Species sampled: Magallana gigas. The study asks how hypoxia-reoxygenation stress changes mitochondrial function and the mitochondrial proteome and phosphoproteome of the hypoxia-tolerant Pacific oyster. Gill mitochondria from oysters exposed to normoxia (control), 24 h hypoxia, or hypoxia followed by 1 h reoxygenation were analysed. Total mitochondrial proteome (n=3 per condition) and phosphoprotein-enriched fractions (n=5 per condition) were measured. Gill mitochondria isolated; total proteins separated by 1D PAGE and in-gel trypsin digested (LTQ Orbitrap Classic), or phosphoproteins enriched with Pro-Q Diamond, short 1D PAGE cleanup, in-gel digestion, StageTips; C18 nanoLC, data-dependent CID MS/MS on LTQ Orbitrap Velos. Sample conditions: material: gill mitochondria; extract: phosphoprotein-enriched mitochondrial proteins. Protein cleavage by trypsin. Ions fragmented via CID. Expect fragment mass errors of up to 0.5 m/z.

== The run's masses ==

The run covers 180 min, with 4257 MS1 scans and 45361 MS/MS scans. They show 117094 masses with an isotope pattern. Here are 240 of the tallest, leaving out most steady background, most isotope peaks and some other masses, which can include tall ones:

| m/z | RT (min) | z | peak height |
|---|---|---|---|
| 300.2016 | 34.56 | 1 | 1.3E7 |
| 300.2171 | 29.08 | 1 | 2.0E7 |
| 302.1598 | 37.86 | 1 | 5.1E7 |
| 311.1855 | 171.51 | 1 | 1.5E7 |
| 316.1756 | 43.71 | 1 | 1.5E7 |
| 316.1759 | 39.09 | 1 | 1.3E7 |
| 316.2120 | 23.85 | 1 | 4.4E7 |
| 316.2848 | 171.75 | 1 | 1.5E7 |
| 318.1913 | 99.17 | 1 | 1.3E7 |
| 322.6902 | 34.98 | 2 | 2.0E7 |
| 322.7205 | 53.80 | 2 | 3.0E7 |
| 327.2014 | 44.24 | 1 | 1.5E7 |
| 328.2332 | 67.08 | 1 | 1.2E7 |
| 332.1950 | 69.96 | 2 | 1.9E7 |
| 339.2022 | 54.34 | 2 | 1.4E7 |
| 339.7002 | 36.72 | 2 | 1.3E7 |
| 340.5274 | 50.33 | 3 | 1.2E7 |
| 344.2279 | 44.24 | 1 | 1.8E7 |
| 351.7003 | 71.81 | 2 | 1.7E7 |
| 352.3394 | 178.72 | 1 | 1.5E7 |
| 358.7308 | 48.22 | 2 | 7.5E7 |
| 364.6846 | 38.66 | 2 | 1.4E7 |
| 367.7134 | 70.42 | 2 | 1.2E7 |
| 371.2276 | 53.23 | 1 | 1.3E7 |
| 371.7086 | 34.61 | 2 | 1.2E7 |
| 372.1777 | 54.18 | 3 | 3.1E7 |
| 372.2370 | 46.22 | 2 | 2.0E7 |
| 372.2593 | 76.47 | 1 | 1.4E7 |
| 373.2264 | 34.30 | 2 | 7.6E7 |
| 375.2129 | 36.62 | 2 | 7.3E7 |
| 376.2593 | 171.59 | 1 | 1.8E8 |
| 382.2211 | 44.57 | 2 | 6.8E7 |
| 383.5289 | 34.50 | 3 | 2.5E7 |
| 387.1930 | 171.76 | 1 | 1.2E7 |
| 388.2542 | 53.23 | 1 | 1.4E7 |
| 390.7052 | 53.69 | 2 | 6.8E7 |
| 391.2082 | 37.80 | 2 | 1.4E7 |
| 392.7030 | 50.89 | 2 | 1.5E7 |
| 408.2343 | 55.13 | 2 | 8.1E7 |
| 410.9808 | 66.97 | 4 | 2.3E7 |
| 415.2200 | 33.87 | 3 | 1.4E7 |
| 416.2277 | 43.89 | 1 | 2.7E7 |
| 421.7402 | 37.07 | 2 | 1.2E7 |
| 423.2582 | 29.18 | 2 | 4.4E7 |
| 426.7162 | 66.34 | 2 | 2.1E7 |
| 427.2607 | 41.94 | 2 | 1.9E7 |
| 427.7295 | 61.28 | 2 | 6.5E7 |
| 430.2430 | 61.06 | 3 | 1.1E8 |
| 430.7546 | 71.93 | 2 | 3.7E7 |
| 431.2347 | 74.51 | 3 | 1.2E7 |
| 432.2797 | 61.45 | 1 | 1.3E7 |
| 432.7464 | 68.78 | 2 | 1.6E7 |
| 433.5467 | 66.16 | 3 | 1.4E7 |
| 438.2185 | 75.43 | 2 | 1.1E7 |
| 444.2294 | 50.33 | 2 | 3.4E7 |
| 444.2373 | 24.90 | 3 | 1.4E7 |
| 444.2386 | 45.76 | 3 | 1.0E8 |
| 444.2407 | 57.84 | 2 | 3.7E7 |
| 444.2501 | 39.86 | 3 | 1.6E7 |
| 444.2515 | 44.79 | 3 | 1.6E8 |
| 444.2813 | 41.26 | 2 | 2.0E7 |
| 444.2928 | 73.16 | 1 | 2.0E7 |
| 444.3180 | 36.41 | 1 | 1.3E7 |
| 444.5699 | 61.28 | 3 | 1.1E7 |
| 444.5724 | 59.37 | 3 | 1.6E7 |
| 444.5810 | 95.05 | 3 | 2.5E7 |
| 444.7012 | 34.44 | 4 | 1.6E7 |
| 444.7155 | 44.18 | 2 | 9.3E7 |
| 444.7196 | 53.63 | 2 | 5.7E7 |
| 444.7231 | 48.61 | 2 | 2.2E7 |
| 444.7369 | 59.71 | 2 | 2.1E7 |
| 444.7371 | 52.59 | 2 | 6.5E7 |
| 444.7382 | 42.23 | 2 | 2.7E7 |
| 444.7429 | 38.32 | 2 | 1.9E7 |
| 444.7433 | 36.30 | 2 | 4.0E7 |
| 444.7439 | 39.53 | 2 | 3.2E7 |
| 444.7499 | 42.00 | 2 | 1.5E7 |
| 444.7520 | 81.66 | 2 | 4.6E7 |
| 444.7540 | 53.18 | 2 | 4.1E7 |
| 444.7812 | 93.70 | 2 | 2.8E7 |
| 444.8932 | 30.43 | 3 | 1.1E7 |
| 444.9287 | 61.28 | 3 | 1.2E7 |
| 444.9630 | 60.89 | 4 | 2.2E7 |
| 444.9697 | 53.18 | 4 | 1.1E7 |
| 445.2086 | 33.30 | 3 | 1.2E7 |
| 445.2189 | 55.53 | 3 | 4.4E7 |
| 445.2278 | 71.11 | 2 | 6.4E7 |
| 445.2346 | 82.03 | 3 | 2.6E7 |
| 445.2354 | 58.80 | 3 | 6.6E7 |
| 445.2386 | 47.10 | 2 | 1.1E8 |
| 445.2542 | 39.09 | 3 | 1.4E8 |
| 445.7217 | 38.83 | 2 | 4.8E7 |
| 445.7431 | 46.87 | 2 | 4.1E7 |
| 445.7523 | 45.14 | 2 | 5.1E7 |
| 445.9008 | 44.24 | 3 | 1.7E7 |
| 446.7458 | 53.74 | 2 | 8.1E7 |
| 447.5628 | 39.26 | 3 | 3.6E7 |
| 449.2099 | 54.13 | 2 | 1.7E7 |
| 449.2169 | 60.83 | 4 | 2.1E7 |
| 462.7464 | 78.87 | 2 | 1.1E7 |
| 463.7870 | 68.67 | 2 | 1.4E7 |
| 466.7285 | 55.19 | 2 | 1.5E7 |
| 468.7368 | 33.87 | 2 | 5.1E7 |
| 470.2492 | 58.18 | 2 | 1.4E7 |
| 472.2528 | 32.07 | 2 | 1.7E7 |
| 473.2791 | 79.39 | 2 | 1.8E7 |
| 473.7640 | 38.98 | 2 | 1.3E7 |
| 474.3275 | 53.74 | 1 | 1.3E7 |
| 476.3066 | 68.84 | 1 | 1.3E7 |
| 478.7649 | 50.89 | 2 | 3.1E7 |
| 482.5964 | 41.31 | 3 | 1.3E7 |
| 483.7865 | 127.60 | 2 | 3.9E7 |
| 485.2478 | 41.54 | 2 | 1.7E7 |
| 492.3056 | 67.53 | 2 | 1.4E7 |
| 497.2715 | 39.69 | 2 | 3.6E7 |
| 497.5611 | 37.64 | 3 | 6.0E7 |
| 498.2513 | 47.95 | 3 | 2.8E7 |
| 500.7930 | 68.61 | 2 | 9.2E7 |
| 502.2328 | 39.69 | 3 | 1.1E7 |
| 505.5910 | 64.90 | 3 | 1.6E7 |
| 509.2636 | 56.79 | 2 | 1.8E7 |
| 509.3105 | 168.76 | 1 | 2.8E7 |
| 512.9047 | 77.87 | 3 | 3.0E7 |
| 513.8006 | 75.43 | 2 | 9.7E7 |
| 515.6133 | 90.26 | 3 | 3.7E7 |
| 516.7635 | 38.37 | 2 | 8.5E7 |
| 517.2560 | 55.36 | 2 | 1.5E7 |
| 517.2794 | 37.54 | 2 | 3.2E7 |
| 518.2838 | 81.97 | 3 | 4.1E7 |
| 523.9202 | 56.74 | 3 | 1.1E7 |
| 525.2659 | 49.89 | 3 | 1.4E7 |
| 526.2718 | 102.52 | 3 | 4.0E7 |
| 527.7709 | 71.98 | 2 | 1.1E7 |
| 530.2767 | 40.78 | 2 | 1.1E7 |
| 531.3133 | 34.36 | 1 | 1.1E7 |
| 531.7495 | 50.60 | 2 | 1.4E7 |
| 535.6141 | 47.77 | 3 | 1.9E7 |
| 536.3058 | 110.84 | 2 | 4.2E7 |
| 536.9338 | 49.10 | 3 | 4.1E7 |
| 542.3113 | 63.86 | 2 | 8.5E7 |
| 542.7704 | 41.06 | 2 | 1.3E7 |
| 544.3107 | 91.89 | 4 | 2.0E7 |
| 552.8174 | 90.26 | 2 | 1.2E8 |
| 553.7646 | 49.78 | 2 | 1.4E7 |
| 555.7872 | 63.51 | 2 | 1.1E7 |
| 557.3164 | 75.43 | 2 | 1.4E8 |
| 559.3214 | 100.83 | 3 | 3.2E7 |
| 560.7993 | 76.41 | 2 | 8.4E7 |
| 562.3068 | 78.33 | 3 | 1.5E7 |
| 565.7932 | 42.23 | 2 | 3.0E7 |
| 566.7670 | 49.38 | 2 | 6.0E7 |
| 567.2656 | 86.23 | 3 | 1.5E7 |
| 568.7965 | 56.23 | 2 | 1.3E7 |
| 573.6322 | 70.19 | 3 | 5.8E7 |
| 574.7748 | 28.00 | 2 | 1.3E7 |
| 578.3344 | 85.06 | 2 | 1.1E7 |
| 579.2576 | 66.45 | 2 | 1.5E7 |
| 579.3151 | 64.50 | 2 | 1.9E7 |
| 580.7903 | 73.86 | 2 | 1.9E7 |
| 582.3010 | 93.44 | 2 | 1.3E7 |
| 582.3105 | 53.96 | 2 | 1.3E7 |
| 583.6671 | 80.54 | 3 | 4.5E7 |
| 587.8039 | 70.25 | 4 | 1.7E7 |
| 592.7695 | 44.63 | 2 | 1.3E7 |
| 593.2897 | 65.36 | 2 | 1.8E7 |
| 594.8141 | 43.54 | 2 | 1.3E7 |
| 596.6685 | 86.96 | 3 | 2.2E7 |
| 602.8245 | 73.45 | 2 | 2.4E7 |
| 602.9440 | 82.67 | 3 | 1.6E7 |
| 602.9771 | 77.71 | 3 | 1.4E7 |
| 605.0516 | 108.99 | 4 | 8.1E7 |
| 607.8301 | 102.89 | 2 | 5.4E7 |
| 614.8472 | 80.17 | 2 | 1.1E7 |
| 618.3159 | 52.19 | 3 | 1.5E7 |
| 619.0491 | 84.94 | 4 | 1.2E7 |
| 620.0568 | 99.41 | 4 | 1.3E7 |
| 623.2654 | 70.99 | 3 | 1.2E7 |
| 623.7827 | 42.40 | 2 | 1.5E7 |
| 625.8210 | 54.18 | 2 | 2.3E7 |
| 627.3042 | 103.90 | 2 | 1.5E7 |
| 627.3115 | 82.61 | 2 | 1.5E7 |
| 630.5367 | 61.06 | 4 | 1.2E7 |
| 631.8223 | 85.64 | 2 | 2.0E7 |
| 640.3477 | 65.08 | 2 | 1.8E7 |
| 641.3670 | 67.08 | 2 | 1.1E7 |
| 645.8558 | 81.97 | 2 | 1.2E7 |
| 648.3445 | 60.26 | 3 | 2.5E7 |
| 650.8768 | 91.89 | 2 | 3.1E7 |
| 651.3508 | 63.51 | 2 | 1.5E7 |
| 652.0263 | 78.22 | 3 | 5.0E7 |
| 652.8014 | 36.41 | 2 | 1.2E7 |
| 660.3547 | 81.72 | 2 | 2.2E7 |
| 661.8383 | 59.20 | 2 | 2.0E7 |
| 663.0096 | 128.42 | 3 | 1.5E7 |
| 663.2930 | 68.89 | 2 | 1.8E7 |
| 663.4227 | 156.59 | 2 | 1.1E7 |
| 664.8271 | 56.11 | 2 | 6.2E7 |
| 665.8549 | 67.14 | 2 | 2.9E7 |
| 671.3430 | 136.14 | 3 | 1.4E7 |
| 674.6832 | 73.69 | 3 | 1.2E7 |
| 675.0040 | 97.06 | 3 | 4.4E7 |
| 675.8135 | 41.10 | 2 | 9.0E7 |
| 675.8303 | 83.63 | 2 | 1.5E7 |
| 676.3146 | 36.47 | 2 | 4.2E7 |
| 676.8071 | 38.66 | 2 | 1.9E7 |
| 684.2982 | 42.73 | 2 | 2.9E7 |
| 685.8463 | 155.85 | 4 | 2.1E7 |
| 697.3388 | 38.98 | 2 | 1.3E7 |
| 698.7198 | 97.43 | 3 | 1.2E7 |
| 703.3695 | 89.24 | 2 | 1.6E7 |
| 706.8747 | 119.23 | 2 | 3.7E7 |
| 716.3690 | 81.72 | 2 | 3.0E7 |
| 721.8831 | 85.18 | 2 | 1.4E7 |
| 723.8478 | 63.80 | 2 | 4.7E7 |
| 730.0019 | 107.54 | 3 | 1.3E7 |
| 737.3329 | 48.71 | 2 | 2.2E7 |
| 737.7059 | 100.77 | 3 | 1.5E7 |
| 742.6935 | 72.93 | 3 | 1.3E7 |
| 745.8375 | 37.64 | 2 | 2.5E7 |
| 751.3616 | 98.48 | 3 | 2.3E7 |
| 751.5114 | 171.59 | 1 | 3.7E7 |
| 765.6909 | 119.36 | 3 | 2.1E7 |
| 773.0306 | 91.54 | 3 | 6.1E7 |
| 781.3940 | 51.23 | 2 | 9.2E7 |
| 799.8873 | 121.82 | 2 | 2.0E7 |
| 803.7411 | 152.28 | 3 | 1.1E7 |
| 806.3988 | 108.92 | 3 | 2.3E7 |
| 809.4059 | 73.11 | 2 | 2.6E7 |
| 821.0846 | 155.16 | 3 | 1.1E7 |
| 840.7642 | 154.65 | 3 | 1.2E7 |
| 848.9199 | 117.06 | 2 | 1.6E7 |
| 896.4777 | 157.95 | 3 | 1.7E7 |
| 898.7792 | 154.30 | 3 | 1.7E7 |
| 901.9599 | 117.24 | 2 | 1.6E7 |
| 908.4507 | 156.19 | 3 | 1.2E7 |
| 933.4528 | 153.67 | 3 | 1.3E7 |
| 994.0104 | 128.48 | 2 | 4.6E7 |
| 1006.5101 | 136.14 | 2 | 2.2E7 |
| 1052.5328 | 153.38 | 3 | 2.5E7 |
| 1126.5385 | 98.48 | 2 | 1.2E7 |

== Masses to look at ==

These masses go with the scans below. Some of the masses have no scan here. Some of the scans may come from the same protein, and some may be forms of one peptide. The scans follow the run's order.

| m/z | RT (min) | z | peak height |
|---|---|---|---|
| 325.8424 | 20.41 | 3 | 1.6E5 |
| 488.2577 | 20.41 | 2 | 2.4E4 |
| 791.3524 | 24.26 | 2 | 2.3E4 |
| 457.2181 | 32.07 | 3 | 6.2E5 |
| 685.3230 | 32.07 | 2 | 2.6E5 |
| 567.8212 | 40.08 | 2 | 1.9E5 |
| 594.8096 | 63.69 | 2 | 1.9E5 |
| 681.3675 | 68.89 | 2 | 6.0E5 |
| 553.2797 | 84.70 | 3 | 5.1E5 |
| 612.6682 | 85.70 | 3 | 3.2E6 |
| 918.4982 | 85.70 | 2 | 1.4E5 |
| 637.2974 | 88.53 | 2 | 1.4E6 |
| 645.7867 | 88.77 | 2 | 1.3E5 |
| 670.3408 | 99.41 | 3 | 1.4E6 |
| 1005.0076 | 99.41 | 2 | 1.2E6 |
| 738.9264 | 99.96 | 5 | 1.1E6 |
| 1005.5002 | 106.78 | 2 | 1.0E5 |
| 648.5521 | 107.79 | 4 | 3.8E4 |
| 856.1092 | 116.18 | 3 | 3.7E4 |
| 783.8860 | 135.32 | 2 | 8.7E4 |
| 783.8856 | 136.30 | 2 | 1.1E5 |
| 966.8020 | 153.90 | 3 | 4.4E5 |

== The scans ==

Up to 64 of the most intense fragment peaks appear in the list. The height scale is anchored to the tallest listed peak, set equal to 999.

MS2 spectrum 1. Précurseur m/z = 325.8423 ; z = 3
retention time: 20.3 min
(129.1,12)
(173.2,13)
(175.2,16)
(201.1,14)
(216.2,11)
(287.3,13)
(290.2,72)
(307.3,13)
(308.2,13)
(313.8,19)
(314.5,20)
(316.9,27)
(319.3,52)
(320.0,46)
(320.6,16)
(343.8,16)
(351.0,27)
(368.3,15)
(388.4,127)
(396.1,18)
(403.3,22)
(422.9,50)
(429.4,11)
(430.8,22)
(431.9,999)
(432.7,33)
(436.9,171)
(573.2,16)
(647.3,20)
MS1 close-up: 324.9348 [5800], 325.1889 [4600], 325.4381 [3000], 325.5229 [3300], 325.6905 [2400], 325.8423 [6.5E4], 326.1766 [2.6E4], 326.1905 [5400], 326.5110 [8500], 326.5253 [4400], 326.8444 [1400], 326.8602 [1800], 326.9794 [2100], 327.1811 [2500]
Fragment ions: 290.2 = y2, 403.3 = y3, 388.4 = y6 2+, 431.9 = y7 2+, 422.9 = y7-H2O 2+, 320.0 = p-H2O 3+
Best hit: LSKDEIDR (99%)

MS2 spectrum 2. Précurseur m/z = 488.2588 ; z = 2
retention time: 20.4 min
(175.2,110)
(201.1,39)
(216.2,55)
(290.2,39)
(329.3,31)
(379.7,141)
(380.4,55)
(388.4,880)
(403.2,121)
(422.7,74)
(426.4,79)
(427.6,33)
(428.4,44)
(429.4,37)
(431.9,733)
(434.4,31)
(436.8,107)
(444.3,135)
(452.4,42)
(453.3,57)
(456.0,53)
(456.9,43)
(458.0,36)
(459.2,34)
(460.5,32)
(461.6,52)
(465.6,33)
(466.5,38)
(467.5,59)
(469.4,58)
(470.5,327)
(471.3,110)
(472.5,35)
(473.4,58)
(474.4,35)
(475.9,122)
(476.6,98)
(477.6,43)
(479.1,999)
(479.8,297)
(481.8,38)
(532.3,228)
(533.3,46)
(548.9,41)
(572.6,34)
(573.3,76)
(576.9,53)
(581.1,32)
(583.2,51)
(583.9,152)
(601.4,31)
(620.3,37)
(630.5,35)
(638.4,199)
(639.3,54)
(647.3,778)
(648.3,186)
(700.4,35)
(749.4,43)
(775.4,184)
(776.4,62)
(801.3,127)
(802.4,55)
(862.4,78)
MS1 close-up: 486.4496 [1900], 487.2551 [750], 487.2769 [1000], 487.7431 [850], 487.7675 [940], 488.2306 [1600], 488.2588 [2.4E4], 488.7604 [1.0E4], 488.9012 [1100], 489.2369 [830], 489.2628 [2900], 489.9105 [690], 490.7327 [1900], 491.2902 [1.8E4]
Same neutral mass as scan 1, at another charge and at about the same time. Recurring here: scan 1's y2, y3, y6 2+ and y7 2+.
Fragment ions: 175.2 = y1, 290.2 = y2, 403.2 = y3, 532.3 = y4, 647.3 = y5, 775.4 = y6, 388.4 = y6 2+, 862.4 = y7, 431.9 = y7 2+, 201.1 = b2, 329.3 = b3, 444.3 = b4, 573.3 = b5, 801.3 = b7, 479.1 = p-H2O 2+, 533.3 = y4 iso1, 648.3 = y5 iso1, 776.4 = y6 iso1, 802.4 = b7 iso1
Best hit: LSKDEIDR (99%)

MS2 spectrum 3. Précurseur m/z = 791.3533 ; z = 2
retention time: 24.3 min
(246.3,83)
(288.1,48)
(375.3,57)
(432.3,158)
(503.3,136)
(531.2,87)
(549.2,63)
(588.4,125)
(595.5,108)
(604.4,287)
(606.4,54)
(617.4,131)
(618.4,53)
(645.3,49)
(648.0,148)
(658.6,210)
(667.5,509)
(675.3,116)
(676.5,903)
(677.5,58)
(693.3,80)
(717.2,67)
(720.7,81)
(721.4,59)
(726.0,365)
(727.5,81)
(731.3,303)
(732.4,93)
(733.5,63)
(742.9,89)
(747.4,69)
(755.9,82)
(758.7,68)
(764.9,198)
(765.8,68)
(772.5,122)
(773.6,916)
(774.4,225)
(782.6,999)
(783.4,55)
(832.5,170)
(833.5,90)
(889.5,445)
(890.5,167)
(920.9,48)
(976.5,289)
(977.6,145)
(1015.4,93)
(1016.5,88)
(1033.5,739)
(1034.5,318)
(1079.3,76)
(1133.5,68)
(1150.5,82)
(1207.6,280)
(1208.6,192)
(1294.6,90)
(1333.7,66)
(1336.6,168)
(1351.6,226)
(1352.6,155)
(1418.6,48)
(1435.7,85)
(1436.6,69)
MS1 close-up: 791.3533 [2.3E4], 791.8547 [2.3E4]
Fragment ions: 246.3 = y2, 432.3 = y4, 503.3 = y5, 617.4 = y6, 731.3 = y7, 832.5 = y8, 889.5 = y9, 976.5 = y10, 1033.5 = y11, 1207.6 = y12, 604.4 = y12 2+, 1294.6 = y13, 648.0 = y13 2+, 1351.6 = y14, 676.5 = y14 2+, 726.0 = y15 2+, 288.1 = b3, 549.2 = b5, 606.4 = b6, 693.3 = b7, 1079.3 = b11, 1150.5 = b12, 1336.6 = b14, 1435.7 = b15, 1015.4 = y11-H2O, 1333.7 = y14-H2O, 667.5 = y14-H2O 2+, 531.2 = b5-H2O, 588.4 = b6-H2O, 675.3 = b7-H2O, 1133.5 = b12-NH3, 1418.6 = b15-NH3, 782.6 = p-H2O 2+, 618.4 = y6 iso1, 732.4 = y7 iso1, 833.5 = y8 iso1, 890.5 = y9 iso1, 977.6 = y10 iso1, 1034.5 = y11 iso1, 1208.6 = y12 iso1, 1352.6 = y14 iso1, 1436.6 = b15 iso1
Best hit: MVGSC[Propionamide]GSGTNNAGEVK (90%)

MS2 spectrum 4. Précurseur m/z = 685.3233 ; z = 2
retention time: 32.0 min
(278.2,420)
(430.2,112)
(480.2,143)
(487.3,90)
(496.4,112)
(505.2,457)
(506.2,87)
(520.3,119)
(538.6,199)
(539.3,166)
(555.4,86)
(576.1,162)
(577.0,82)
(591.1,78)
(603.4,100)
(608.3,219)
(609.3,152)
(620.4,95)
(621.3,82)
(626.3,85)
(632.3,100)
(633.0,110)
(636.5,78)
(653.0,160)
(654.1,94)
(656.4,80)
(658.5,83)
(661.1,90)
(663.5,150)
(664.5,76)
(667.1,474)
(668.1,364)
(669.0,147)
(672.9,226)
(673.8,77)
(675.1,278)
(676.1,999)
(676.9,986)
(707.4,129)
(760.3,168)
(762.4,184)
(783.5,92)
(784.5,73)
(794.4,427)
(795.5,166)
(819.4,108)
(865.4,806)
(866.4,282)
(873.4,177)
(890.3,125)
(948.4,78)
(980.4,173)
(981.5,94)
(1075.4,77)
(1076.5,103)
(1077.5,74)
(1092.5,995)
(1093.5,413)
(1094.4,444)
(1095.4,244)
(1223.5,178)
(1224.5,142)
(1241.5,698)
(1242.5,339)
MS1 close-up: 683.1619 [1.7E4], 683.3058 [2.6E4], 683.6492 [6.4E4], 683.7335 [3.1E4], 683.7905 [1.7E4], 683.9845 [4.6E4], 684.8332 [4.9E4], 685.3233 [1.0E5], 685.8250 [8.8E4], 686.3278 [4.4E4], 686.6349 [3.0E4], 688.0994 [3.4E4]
Fragment ions: 278.2 = y2, 480.2 = y4, 608.3 = y5, 707.4 = y6, 794.4 = y7, 865.4 = y8, 980.4 = y9, 1094.4 = y10, 1241.5 = y11, 505.2 = b4, 576.1 = b5, 762.4 = b7, 890.3 = b8, 1092.5 = b10, 1223.5 = b11, 591.1 = y5-NH3, 873.4 = b8-NH3, 1075.4 = b10-NH3, 676.1 = p-H2O 2+, 506.2 = b4 iso1, 577.0 = b5 iso1, 795.5 = y7 iso1, 866.4 = y8 iso1, 981.5 = y9 iso1, 1093.5 = b10 iso1, 1095.4 = y10 iso1, 1242.5 = y11 iso1
Best hit: KFNDASVQSDMK (99%)

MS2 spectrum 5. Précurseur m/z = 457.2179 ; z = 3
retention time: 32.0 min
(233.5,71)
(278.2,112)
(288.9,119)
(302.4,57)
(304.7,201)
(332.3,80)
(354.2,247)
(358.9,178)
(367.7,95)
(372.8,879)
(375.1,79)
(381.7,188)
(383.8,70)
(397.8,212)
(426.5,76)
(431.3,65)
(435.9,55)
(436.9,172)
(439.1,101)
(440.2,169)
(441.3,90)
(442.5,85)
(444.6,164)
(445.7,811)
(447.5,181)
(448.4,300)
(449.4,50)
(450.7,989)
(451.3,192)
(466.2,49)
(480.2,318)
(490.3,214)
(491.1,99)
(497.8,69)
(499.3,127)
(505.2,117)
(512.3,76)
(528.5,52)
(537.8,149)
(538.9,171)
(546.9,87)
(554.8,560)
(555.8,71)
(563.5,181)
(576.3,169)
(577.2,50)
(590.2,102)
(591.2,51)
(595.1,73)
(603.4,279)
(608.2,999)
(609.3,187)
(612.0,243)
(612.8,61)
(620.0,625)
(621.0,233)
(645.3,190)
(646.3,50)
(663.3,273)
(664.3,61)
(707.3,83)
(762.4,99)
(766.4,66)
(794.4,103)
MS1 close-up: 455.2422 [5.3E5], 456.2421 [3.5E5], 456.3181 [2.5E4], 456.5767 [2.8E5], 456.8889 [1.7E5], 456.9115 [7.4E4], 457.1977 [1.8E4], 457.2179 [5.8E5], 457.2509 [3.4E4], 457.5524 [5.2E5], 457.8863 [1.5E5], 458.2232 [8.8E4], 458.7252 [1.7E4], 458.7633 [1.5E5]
Same neutral mass as scan 4, at another charge and at about the same time. Recurring here: that scan's b4, b5, b7, y2, y4, y5, y6 and y7.
Fragment ions: 278.2 = y2, 480.2 = y4, 608.2 = y5, 707.3 = y6, 354.2 = y6 2+, 794.4 = y7, 397.8 = y7 2+, 505.2 = b4, 576.3 = b5, 288.9 = b5 2+, 663.3 = b6, 332.3 = b6 2+, 762.4 = b7, 381.7 = b7 2+, 445.7 = b8 2+, 546.9 = b10 2+, 375.1 = y3-H2O, 372.8 = b7-H2O 2+, 451.3 = p-H2O 3+, 577.2 = b5 iso1, 609.3 = y5 iso1, 664.3 = b6 iso1
Best hit: KFNDASVQSDMK (99%)

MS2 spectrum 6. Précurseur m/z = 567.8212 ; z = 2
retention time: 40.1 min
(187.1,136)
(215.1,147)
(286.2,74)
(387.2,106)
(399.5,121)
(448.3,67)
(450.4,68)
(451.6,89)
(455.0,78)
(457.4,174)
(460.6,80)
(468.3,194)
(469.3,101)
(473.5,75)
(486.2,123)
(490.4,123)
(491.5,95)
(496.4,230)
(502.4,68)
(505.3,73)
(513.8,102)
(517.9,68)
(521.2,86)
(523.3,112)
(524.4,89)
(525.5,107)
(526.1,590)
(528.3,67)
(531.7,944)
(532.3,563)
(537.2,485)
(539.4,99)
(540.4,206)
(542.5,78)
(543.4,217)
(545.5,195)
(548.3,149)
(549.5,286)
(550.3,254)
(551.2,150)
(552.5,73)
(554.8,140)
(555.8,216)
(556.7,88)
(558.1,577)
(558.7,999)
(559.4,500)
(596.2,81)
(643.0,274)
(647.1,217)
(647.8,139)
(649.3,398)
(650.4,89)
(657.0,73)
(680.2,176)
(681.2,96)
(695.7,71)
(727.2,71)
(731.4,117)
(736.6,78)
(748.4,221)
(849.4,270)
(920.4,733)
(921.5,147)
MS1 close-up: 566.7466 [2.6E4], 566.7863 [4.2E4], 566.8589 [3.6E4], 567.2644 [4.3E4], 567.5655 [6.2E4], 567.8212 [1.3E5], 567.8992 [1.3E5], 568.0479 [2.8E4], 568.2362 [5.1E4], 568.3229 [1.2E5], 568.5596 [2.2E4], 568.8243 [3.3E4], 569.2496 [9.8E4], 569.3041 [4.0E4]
Fragment ions: 548.3 = y5, 649.3 = y6, 748.4 = y7, 849.4 = y8, 920.4 = y9, 215.1 = b2, 286.2 = b3, 387.2 = b4, 486.2 = b5, 731.4 = y7-NH3, 468.3 = b5-H2O, 187.1 = a2, 558.7 = p-H2O 2+, 650.4 = y6 iso1, 921.5 = y9 iso1
Best hit: TLATVTNVTSK (99%)

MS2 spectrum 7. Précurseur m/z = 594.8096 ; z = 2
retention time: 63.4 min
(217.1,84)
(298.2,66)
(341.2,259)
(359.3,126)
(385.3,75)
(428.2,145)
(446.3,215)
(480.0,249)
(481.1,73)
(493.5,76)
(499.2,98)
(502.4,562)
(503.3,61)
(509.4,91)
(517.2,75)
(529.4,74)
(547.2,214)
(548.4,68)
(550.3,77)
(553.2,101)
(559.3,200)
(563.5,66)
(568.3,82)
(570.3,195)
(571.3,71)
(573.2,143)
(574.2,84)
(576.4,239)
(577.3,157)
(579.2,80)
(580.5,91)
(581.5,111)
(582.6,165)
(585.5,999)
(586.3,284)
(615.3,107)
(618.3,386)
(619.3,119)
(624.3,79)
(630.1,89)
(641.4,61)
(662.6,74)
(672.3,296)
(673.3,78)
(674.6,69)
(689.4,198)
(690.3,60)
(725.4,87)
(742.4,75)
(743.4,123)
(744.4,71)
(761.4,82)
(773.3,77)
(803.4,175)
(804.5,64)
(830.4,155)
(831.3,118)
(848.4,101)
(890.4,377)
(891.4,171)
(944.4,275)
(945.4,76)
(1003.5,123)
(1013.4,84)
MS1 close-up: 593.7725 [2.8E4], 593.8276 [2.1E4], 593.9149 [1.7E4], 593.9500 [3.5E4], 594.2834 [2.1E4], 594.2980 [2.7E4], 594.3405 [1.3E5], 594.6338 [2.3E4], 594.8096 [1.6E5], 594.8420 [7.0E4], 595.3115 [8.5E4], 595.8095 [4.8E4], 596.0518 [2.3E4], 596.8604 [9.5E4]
Fragment ions: 341.2 = y3, 559.3 = y5, 672.3 = y6, 944.4 = y9, 529.4 = y10 2+, 359.3 = b3, 446.3 = b4, 517.2 = b5, 761.4 = b7, 848.4 = b8, 725.4 = y7-H2O, 499.2 = b5-H2O, 217.1 = a2, 428.2 = y4 or b4-H2O, 743.4 = y7 or b7-H2O, 830.4 = y8 or b8-H2O, 585.5 = p-H2O 2+, 673.3 = y6 iso1
Best hit: MLNSAIMSPPK (99%)

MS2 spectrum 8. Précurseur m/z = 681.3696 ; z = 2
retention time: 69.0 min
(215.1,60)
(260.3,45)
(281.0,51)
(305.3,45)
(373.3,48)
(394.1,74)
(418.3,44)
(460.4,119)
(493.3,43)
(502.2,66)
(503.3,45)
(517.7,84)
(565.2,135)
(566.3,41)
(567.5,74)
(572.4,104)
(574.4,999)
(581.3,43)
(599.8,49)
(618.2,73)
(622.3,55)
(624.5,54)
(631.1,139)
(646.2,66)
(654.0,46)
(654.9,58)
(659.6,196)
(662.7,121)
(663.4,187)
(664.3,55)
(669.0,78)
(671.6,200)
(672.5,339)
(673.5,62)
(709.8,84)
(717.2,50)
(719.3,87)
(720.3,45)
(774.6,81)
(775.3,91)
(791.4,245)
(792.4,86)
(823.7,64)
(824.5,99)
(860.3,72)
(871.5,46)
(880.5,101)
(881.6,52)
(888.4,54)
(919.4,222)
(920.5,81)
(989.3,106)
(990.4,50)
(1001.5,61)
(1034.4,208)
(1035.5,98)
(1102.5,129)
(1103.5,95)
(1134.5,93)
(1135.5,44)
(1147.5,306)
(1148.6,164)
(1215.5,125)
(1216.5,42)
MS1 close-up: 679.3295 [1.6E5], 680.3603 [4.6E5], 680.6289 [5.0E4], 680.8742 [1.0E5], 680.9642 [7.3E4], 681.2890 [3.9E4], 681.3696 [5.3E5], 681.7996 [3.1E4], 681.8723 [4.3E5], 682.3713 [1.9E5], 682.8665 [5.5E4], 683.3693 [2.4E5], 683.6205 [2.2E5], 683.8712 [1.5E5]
Fragment ions: 260.3 = y2, 373.3 = y3, 502.2 = y4, 791.4 = y6, 919.4 = y7, 460.4 = y7 2+, 1034.4 = y8, 517.7 = y8 2+, 1147.5 = y9, 574.4 = y9 2+, 215.1 = b2, 860.3 = b7, 989.3 = b8, 1102.5 = b9, 1215.5 = b10, 565.2 = y9-H2O 2+, 631.1 = y5 or y10 2+, 672.5 = p-H2O 2+, 792.4 = y6 iso1, 920.5 = y7 iso1, 990.4 = b8 iso1, 1035.5 = y8 iso1, 1103.5 = b9 iso1, 1148.6 = y9 iso1, 1216.5 = b10 iso1
Best hit: TILDKC[Carbamidomethyl]EEIIK (99%)

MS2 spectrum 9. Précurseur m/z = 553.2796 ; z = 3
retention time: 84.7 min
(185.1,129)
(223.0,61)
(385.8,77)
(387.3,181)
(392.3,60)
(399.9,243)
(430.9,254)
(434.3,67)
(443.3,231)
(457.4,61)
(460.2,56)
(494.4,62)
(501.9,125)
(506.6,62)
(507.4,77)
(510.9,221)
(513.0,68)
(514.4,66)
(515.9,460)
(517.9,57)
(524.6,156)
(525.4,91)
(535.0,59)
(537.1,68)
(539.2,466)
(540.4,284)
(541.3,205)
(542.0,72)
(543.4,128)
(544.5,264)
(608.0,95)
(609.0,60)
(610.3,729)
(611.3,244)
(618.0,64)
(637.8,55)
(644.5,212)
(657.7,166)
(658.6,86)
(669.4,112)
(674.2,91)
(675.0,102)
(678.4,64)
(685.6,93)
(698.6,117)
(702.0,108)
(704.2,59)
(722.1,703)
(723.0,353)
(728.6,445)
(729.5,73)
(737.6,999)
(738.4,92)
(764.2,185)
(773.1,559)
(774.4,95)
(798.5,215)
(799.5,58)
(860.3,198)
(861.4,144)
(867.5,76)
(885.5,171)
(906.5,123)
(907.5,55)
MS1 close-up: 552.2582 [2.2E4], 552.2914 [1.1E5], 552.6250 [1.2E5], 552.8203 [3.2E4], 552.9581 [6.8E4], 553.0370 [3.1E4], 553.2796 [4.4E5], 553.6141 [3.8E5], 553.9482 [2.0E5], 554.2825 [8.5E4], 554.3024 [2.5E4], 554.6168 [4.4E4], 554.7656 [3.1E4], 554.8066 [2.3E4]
Fragment ions: 392.3 = y3, 539.2 = y4, 610.3 = y5, 387.3 = y6 2+, 860.3 = y7, 430.9 = y7 2+, 637.8 = y11 2+, 702.0 = y12 2+, 737.6 = y13 2+, 185.1 = b2, 669.4 = b7, 798.5 = b8, 399.9 = b8 2+, 885.5 = b9, 443.3 = b9 2+, 524.6 = b10 2+, 867.5 = b9-H2O, 434.3 = b9-H2O 2+, 515.9 = y14 3+ or b10-H2O 2+, 773.1 = y14 2+ or y6, 611.3 = y5 iso1, 799.5 = b8 iso1
Best hit: IAAKN[Deamidated]GLESYAFNMK (95%)

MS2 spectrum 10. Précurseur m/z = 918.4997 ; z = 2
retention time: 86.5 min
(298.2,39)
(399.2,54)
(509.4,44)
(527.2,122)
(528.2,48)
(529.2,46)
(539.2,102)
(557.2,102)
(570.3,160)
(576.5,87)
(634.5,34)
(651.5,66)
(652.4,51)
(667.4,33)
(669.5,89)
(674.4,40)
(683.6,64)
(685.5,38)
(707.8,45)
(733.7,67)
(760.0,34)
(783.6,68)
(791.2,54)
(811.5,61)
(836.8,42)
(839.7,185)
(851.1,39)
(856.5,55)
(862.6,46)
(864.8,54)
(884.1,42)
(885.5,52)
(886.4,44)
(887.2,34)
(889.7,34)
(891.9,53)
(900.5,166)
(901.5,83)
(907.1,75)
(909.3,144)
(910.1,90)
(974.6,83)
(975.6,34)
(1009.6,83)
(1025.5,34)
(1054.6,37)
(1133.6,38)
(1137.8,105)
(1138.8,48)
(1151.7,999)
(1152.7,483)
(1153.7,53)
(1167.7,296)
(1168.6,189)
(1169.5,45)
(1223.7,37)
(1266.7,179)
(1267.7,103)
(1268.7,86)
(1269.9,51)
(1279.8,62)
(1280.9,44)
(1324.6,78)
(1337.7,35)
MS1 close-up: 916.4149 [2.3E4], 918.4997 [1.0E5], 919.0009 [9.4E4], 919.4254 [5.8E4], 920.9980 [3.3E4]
Fragment ions: 683.6 = y6, 811.5 = y7, 974.6 = y8, 1137.8 = y9, 1266.7 = y10, 1337.7 = y11, 669.5 = y11 2+, 1025.5 = b8, 570.3 = b5 or y5, 975.6 = y8 iso1, 1138.8 = y9 iso1, 1267.7 = y10 iso1
Best hit: LKQEAEYYQLPNLVK (99%)

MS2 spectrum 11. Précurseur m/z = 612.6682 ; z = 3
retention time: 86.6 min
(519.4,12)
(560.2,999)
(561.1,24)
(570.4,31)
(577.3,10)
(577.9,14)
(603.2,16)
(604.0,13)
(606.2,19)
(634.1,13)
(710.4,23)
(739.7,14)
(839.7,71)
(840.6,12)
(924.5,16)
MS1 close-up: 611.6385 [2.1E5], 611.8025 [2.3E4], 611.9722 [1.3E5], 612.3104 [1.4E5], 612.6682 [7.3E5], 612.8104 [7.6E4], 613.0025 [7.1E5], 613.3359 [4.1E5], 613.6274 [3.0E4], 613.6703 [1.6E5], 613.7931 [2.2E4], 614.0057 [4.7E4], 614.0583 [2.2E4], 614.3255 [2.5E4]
Fragment ions: no ion series assigned
Best hit: LKQEAEYYQLPNLVK (90%)

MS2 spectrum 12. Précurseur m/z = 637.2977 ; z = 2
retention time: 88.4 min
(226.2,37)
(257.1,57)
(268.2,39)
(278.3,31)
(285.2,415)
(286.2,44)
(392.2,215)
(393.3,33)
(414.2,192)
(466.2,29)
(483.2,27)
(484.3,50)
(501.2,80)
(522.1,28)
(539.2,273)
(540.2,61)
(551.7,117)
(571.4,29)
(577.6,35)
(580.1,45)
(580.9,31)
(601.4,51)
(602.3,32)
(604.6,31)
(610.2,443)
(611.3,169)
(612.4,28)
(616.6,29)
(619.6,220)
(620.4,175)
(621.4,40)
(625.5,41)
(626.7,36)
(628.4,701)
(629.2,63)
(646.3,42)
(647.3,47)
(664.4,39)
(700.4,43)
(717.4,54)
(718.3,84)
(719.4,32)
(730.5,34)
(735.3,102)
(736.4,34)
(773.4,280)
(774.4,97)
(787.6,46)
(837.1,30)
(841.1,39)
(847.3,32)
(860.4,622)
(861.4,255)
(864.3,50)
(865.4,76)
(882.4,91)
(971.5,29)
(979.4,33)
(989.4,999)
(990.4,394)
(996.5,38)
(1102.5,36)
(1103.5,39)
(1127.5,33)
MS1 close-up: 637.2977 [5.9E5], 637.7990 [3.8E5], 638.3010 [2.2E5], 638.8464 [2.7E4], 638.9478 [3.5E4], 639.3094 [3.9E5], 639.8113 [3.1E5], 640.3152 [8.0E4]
Relative to scan 9, the neutral mass is about 384.24 Da lighter. Shared peaks include that scan's y3, y4, y5 and y7. Moved by the same mass: scan 9's b7 to 285.2 (b3 here), b8 to 414.2 (b4 here), b9 to 501.2 (b5 here).
Fragment ions: 392.2 = y3, 539.2 = y4, 610.2 = y5, 773.4 = y6, 860.4 = y7, 989.4 = y8, 1102.5 = y9, 551.7 = y9 2+, 285.2 = b3, 414.2 = b4, 501.2 = b5, 664.4 = b6, 735.3 = b7, 882.4 = b8, 996.5 = b9, 1127.5 = b10, 522.1 = y4-NH3, 971.5 = y8-H2O, 268.2 = b3-NH3, 483.2 = b5-H2O, 484.3 = b5-NH3, 646.3 = b6-H2O, 647.3 = b6-NH3, 718.3 = b7-NH3, 864.3 = b8-H2O, 865.4 = b8-NH3, 979.4 = b9-NH3, 257.1 = a3, 628.4 = p-H2O 2+, 393.3 = y3 iso1, 540.2 = y4 iso1, 611.3 = y5 iso1, 719.4 = b7-NH3 iso1, 736.4 = b7 iso1, 774.4 = y6 iso1, 861.4 = y7 iso1, 990.4 = y8 iso1
Best hit: NGLESYAFNMK (99%)

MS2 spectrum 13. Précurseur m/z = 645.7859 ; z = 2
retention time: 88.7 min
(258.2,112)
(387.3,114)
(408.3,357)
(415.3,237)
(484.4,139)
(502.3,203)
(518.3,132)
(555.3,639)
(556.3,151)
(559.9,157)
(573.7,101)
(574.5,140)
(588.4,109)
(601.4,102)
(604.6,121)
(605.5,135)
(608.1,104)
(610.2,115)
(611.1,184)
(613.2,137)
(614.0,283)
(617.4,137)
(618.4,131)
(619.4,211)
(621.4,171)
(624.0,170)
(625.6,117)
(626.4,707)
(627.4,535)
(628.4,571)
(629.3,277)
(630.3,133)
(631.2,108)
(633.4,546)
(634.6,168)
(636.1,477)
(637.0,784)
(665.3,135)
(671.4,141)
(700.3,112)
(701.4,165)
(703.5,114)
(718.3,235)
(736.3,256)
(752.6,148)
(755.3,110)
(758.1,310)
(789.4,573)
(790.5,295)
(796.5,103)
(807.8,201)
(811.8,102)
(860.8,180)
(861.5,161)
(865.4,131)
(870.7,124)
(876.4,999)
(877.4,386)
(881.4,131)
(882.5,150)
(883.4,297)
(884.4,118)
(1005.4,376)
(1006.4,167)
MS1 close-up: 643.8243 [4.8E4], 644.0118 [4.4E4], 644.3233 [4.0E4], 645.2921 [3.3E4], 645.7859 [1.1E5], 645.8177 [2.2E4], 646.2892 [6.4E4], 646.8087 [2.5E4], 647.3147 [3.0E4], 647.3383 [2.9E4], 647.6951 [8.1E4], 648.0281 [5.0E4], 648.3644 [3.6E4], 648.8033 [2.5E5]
Fragment ions: 408.3 = y3, 555.3 = y4, 626.4 = y5, 789.4 = y6, 876.4 = y7, 1005.4 = y8, 559.9 = y9 2+, 588.4 = y10 2+, 415.3 = b4, 502.3 = b5, 665.3 = b6, 736.3 = b7, 883.4 = b8, 718.3 = b7-H2O, 865.4 = b8-H2O, 258.2 = a3, 387.3 = a4, 637.0 = p-H2O 2+, 556.3 = y4 iso1, 790.5 = y6 iso1, 877.4 = y7 iso1, 884.4 = b8 iso1, 1006.4 = y8 iso1
Best hit: N[Deamidated]GLESYAFNM[Oxidation]K (99%)

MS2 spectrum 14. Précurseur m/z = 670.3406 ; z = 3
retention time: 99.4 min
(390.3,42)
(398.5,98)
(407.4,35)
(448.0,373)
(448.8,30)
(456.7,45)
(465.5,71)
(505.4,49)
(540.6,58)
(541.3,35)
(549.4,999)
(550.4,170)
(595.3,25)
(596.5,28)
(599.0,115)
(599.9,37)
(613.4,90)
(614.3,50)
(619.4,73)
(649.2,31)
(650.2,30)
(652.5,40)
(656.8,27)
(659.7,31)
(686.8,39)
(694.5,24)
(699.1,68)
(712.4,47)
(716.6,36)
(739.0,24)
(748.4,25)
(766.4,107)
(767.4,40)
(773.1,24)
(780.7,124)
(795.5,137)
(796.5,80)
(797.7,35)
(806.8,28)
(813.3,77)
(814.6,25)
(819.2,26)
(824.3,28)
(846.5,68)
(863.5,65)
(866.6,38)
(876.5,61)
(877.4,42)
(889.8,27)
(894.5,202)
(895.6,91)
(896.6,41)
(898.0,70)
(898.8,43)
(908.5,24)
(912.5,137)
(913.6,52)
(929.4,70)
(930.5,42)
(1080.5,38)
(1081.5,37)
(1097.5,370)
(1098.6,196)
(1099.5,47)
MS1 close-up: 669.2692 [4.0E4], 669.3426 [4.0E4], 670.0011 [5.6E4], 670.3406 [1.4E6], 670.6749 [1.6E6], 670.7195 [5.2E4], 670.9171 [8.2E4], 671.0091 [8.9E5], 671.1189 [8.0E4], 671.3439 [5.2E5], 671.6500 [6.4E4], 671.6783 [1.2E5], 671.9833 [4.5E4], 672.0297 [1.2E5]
Fragment ions: 390.3 = y3, 619.4 = y5, 766.4 = y6, 929.4 = y7, 1097.5 = y9, 549.4 = y9 2+, 599.0 = y10 2+, 699.1 = y12 2+, 613.4 = b6, 712.4 = b7, 912.5 = b9, 795.5 = b8-H2O, 894.5 = b9-H2O, 448.0 = b9-H2O 2+, 767.4 = y6 iso1, 895.6 = b9-H2O iso1, 913.6 = b9 iso1, 930.5 = y7 iso1, 1098.6 = y9 iso1
Best hit: TINNAVVTVPAYFNDSQR (99%)

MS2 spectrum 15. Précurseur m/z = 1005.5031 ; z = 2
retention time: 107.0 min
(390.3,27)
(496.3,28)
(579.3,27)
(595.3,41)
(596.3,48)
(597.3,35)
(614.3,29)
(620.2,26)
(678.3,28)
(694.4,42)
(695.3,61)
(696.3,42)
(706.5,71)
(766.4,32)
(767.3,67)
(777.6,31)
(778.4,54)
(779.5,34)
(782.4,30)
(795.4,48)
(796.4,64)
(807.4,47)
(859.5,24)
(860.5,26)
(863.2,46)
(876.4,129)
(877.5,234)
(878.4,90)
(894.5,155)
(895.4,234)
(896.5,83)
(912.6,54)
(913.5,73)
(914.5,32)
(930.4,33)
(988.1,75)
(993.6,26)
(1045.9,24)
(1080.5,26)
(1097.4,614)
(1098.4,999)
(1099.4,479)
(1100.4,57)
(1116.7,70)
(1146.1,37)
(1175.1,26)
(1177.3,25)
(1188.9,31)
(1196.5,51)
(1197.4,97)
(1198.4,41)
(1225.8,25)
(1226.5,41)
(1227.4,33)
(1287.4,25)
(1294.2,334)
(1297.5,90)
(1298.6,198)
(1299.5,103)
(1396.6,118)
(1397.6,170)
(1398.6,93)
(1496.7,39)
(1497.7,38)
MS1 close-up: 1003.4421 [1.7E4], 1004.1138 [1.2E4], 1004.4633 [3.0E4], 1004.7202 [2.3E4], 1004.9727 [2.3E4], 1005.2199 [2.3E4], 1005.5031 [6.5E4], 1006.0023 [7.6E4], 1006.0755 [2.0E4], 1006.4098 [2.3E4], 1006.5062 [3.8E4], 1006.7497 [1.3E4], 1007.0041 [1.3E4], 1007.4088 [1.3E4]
Fragment ions: 620.2 = y5, 767.3 = y6, 930.4 = y7, 1098.4 = y9, 1197.4 = y10, 1298.6 = y11, 1397.6 = y12, 1496.7 = y13, 912.6 = b9, 496.3 = b5-H2O, 595.3 = b6-H2O, 596.3 = b6-NH3, 694.4 = b7-H2O, 695.3 = b7-NH3, 795.4 = b8-H2O, 796.4 = b8-NH3, 894.5 = b9-H2O, 895.4 = b9-NH3, 1226.5 = b12-NH3, 896.5 = b9-NH3 iso1, 1099.4 = y9 iso1, 1198.4 = y10 iso1, 1227.4 = b12-NH3 iso1, 1299.5 = y11 iso1, 1398.6 = y12 iso1, 1497.7 = y13 iso1
Best hit: TINNAVVTVPAYFN[Deamidated]DSQR (85%); or TINNAVVTVPAYFNDSQ[Deamidated]R (10%)

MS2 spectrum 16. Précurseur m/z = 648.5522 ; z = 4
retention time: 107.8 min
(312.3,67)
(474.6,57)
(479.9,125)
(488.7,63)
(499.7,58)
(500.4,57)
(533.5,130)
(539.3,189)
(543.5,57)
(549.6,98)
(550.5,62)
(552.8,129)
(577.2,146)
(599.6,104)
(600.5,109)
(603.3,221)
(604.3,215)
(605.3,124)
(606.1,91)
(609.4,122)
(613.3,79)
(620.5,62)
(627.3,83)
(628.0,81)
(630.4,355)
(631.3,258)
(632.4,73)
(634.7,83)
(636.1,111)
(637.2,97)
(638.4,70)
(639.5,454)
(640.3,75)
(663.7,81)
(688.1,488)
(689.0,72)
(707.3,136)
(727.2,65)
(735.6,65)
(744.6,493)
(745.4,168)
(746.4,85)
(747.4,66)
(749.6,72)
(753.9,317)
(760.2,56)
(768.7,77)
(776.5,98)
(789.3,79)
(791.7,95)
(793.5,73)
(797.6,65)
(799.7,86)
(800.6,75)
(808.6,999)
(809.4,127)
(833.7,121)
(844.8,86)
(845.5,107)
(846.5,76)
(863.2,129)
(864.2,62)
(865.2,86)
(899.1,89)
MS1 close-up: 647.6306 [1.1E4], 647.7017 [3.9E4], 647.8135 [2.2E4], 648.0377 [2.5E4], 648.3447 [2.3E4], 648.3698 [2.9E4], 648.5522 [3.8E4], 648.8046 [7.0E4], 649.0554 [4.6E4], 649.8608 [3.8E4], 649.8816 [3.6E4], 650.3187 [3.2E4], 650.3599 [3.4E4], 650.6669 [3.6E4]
Fragment ions: 630.4 = y10 2+, 688.1 = y11 2+, 744.6 = y12 2+, 808.6 = y13 2+, 865.2 = y14 2+, 577.2 = y14 3+, 613.3 = b6, 863.2 = b8, 552.8 = b10 2+, 609.4 = b11 2+, 797.6 = b14 2+, 864.2 = b8 iso1
Best hit: SAHDSDYSIQIDNFWTPEGRPR (90%)

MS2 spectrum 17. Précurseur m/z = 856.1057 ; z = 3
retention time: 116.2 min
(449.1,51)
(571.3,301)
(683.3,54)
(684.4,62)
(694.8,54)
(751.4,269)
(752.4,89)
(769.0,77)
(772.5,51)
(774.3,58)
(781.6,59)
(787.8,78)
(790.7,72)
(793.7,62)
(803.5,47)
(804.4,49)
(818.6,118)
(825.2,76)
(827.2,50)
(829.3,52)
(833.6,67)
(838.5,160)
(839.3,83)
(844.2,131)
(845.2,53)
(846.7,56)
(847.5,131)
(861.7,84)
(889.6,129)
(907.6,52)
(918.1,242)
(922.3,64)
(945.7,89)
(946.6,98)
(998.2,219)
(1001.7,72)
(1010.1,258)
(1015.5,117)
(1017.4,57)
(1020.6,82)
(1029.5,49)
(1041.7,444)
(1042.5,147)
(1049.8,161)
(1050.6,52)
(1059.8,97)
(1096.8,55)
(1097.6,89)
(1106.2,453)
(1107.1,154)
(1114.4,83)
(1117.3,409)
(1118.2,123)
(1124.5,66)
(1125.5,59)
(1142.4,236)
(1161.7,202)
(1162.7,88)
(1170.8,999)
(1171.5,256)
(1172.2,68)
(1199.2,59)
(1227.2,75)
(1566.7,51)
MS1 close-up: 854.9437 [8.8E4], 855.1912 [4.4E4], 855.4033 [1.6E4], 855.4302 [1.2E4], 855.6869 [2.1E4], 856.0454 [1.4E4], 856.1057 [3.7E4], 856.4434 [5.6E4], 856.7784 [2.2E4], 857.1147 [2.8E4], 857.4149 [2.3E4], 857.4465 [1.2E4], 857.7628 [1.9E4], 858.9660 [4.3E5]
Fragment ions: 751.4 = y6, 861.7 = y15 2+, 918.1 = y16 2+, 998.2 = y17 2+, 1041.7 = y18 2+, 1106.2 = y19 2+, 1170.8 = y20 2+, 1227.2 = y21 2+, 818.6 = y21 3+, 1161.7 = y20-H2O 2+, 752.4 = y6 iso1
Best hit: LLEESC[Carbamidomethyl]IDEIVVTNTVPHEIQK (90%)

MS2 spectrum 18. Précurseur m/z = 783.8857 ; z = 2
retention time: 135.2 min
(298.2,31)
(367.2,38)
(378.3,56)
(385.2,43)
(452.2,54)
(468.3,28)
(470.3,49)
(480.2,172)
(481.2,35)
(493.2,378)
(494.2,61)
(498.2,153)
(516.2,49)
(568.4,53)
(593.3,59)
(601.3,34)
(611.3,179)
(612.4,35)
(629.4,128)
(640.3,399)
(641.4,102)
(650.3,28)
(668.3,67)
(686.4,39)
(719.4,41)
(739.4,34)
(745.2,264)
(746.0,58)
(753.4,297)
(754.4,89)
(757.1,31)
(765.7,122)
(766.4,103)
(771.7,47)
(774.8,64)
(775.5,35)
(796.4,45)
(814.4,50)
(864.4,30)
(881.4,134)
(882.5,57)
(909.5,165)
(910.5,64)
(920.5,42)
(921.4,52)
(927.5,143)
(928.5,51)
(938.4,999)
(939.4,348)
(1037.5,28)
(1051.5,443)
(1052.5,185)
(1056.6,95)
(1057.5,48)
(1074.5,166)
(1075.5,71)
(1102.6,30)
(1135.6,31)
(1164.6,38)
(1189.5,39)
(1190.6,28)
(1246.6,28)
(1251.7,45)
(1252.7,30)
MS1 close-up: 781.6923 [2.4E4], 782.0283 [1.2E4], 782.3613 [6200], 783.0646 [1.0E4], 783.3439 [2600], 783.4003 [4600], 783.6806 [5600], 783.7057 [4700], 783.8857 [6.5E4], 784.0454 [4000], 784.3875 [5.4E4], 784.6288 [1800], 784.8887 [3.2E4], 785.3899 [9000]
Fragment ions: 378.3 = y4, 493.2 = y5, 640.3 = y6, 753.4 = y7, 881.4 = y8, 938.4 = y9, 1051.5 = y10, 1164.6 = y11, 1251.7 = y12, 719.4 = y14 2+, 516.2 = b5, 629.4 = b6, 686.4 = b7, 814.4 = b8, 927.5 = b9, 1074.5 = b10, 1189.5 = b11, 1246.6 = b12, 864.4 = y8-NH3, 920.5 = y9-H2O, 921.4 = y9-NH3, 298.2 = b3-H2O, 385.2 = b4-H2O, 498.2 = b5-H2O, 611.3 = b6-H2O, 668.3 = b7-H2O, 796.4 = b8-H2O, 909.5 = b9-H2O, 1056.6 = b10-H2O, 601.3 = a6, 494.2 = y5 iso1, 612.4 = b6-H2O iso1, 641.4 = y6 iso1, 754.4 = y7 iso1, 882.5 = y8 iso1, 928.5 = b9 iso1, 939.4 = y9 iso1, 1052.5 = y10 iso1, 1075.5 = b10 iso1, 1190.6 = b11 iso1, 1252.7 = y12 iso1
Best hit: EGESLLGQIFN[Deamidated]GSSK (99%)

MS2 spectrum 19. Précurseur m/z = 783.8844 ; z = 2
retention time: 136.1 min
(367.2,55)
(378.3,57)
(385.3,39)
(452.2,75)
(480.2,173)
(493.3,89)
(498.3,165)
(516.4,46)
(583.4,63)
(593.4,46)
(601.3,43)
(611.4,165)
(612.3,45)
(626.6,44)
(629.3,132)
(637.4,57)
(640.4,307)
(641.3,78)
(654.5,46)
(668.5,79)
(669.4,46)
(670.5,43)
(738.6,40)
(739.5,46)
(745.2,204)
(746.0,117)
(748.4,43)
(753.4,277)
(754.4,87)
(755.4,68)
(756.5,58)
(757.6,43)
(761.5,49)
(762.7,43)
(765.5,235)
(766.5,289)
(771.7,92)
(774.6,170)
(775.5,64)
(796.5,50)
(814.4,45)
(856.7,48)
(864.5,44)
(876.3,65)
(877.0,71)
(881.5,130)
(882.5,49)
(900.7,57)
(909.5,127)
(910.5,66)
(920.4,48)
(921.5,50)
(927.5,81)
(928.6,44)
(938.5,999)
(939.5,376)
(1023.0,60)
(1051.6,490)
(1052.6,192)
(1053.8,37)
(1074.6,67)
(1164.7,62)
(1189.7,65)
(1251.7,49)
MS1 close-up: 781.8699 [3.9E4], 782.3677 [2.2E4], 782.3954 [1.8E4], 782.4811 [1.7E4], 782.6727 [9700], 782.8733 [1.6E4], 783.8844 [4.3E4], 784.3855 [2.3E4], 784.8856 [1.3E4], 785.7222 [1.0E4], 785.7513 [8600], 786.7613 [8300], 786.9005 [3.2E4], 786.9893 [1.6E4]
The same precursor as scan 18. Shared peaks include that scan's y5, y6, y7, y8, y9, y10, y11 and y12.
Fragment ions: 378.3 = y4, 493.3 = y5, 640.4 = y6, 753.4 = y7, 881.5 = y8, 938.5 = y9, 1051.6 = y10, 1164.7 = y11, 1251.7 = y12, 516.4 = b5, 629.3 = b6, 814.4 = b8, 927.5 = b9, 1074.6 = b10, 1189.7 = b11, 864.5 = y8-NH3, 920.4 = y9-H2O, 921.5 = y9-NH3, 498.3 = b5-H2O, 611.4 = b6-H2O, 796.5 = b8-H2O, 909.5 = b9-H2O, 601.3 = a6, 641.3 = y6 iso1, 754.4 = y7 iso1, 882.5 = y8 iso1, 928.6 = b9 iso1, 939.5 = y9 iso1, 1052.6 = y10 iso1
Best hit: EGESLLGQIFN[Deamidated]GSSK (98%)

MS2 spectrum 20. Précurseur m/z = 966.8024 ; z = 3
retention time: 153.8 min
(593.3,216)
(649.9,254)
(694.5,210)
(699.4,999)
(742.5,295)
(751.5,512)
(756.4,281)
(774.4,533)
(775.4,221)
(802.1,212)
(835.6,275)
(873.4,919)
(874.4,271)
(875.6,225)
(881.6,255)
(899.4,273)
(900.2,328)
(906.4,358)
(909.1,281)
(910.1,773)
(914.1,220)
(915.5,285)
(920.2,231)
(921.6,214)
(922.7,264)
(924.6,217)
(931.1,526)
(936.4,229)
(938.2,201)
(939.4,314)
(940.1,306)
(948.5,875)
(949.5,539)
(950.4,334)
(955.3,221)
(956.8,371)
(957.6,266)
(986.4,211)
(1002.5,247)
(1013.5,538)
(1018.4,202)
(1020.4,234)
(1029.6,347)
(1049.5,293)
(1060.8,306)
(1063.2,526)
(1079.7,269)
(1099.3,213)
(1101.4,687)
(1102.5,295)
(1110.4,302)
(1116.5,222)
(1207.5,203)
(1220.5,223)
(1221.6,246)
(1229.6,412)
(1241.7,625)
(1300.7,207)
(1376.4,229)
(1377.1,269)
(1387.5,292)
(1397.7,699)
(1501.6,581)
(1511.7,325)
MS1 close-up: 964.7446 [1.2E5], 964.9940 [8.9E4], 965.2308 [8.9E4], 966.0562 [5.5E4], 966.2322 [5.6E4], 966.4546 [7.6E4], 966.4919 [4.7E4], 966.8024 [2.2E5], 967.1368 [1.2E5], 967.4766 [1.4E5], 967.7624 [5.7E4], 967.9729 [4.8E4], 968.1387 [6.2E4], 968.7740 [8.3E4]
Fragment ions: 774.4 = y7, 873.4 = y8, 986.4 = y9, 1101.4 = y10, 1229.6 = y11, 1300.7 = y12, 1397.7 = y13, 699.4 = y13 2+, 1511.7 = y14, 1029.6 = y19 2+, 1116.5 = b10, 1387.5 = b13, 694.5 = b13 2+, 1501.6 = b14, 751.5 = b14 2+, 835.6 = b16 2+, 899.4 = b17 2+, 956.8 = b18 2+, 1013.5 = b19 2+, 1063.2 = b20 2+, 1241.7 = b23 2+, 1377.1 = b26 2+, 742.5 = b14-H2O 2+, 756.4 = y14 2+ or y7-H2O, 775.4 = y7 iso1, 874.4 = y8 iso1, 1102.5 = y10 iso1
Best hit: SGPSDM[Oxidation]HIFQSIANPAQDIVDEIQAAK (90%)

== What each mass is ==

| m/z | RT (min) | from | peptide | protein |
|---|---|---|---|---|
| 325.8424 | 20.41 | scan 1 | LSKDEIDR | hsp70 |
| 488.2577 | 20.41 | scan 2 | LSKDEIDR | hsp70 |
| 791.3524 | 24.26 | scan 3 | MVGSC[Propionamide]GSGTNNAGEVK | BTB/POZ domain-containing protein KCTD16 (K1QJV9) |
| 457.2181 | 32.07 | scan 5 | KFNDASVQSDMK | hsp70 |
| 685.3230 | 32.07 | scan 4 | KFNDASVQSDMK | hsp70 |
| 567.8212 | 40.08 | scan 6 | TLATVTNVTSK | Ubiquitin-like domain-containing protein (A0A8W8LZ74) |
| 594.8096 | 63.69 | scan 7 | MLNSAIMSPPK | BTB/POZ domain-containing protein KCTD16 (K1QJV9) |
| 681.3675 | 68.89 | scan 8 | TILDKC[Carbamidomethyl]EEIIK | hsp70 |
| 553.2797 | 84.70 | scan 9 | IAAKN[Deamidated]GLESYAFNMK | hsp70 |
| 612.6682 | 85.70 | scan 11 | LKQEAEYYQLPNLVK | BTB/POZ domain-containing protein KCTD16 (K1QJV9) |
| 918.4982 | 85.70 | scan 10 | LKQEAEYYQLPNLVK | BTB/POZ domain-containing protein KCTD16 (K1QJV9) |
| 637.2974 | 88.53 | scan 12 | NGLESYAFNMK | hsp70 |
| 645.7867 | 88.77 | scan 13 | N[Deamidated]GLESYAFNM[Oxidation]K | hsp70 |
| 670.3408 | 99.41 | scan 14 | TINNAVVTVPAYFNDSQR | hsp70 |
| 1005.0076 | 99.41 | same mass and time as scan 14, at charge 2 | TINNAVVTVPAYFNDSQR | hsp70 |
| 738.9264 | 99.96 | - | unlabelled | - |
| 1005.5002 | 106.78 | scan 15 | TINNAVVTVPAYFN[Deamidated]DSQR (site uncertain) | hsp70 |
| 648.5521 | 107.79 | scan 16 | SAHDSDYSIQIDNFWTPEGRPR | Transglutaminase-like domain-containing protein (A0A8W8JVG2) |
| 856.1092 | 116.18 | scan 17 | LLEESC[Carbamidomethyl]IDEIVVTNTVPHEIQK | Ribose-phosphate pyrophosphokinase N-terminal domain-containing protein (A0A8W8HXR3) |
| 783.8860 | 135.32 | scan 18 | EGESLLGQIFN[Deamidated]GSSK | BTB/POZ domain-containing protein KCTD16 (K1QJV9) |
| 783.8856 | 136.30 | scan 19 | EGESLLGQIFN[Deamidated]GSSK | BTB/POZ domain-containing protein KCTD16 (K1QJV9) |
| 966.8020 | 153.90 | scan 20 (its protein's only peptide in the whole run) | SGPSDM[Oxidation]HIFQSIANPAQDIVDEIQAAK | SH3 domain-containing protein (A0A8W8NDW1) (rests on one peptide) |

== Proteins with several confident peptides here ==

- Scans 1, 2, 4, 5, 8, 9, 12, 13, 14 and 15: 6 peptides of 71kDa heat shock connate protein (hsp70, Q9XZJ2, Magallana gigas). These scans cover residues 79-90, 140-157, 516-523, 542-556 and 575-585 of its 659 residues.
- Scans 3, 7, 10, 11, 18 and 19: 4 peptides of BTB/POZ domain-containing protein KCTD16 (CGI_10024288, K1QJV9, Magallana gigas). These scans cover residues 31-45, 89-114 and 227-242 of its 263 residues.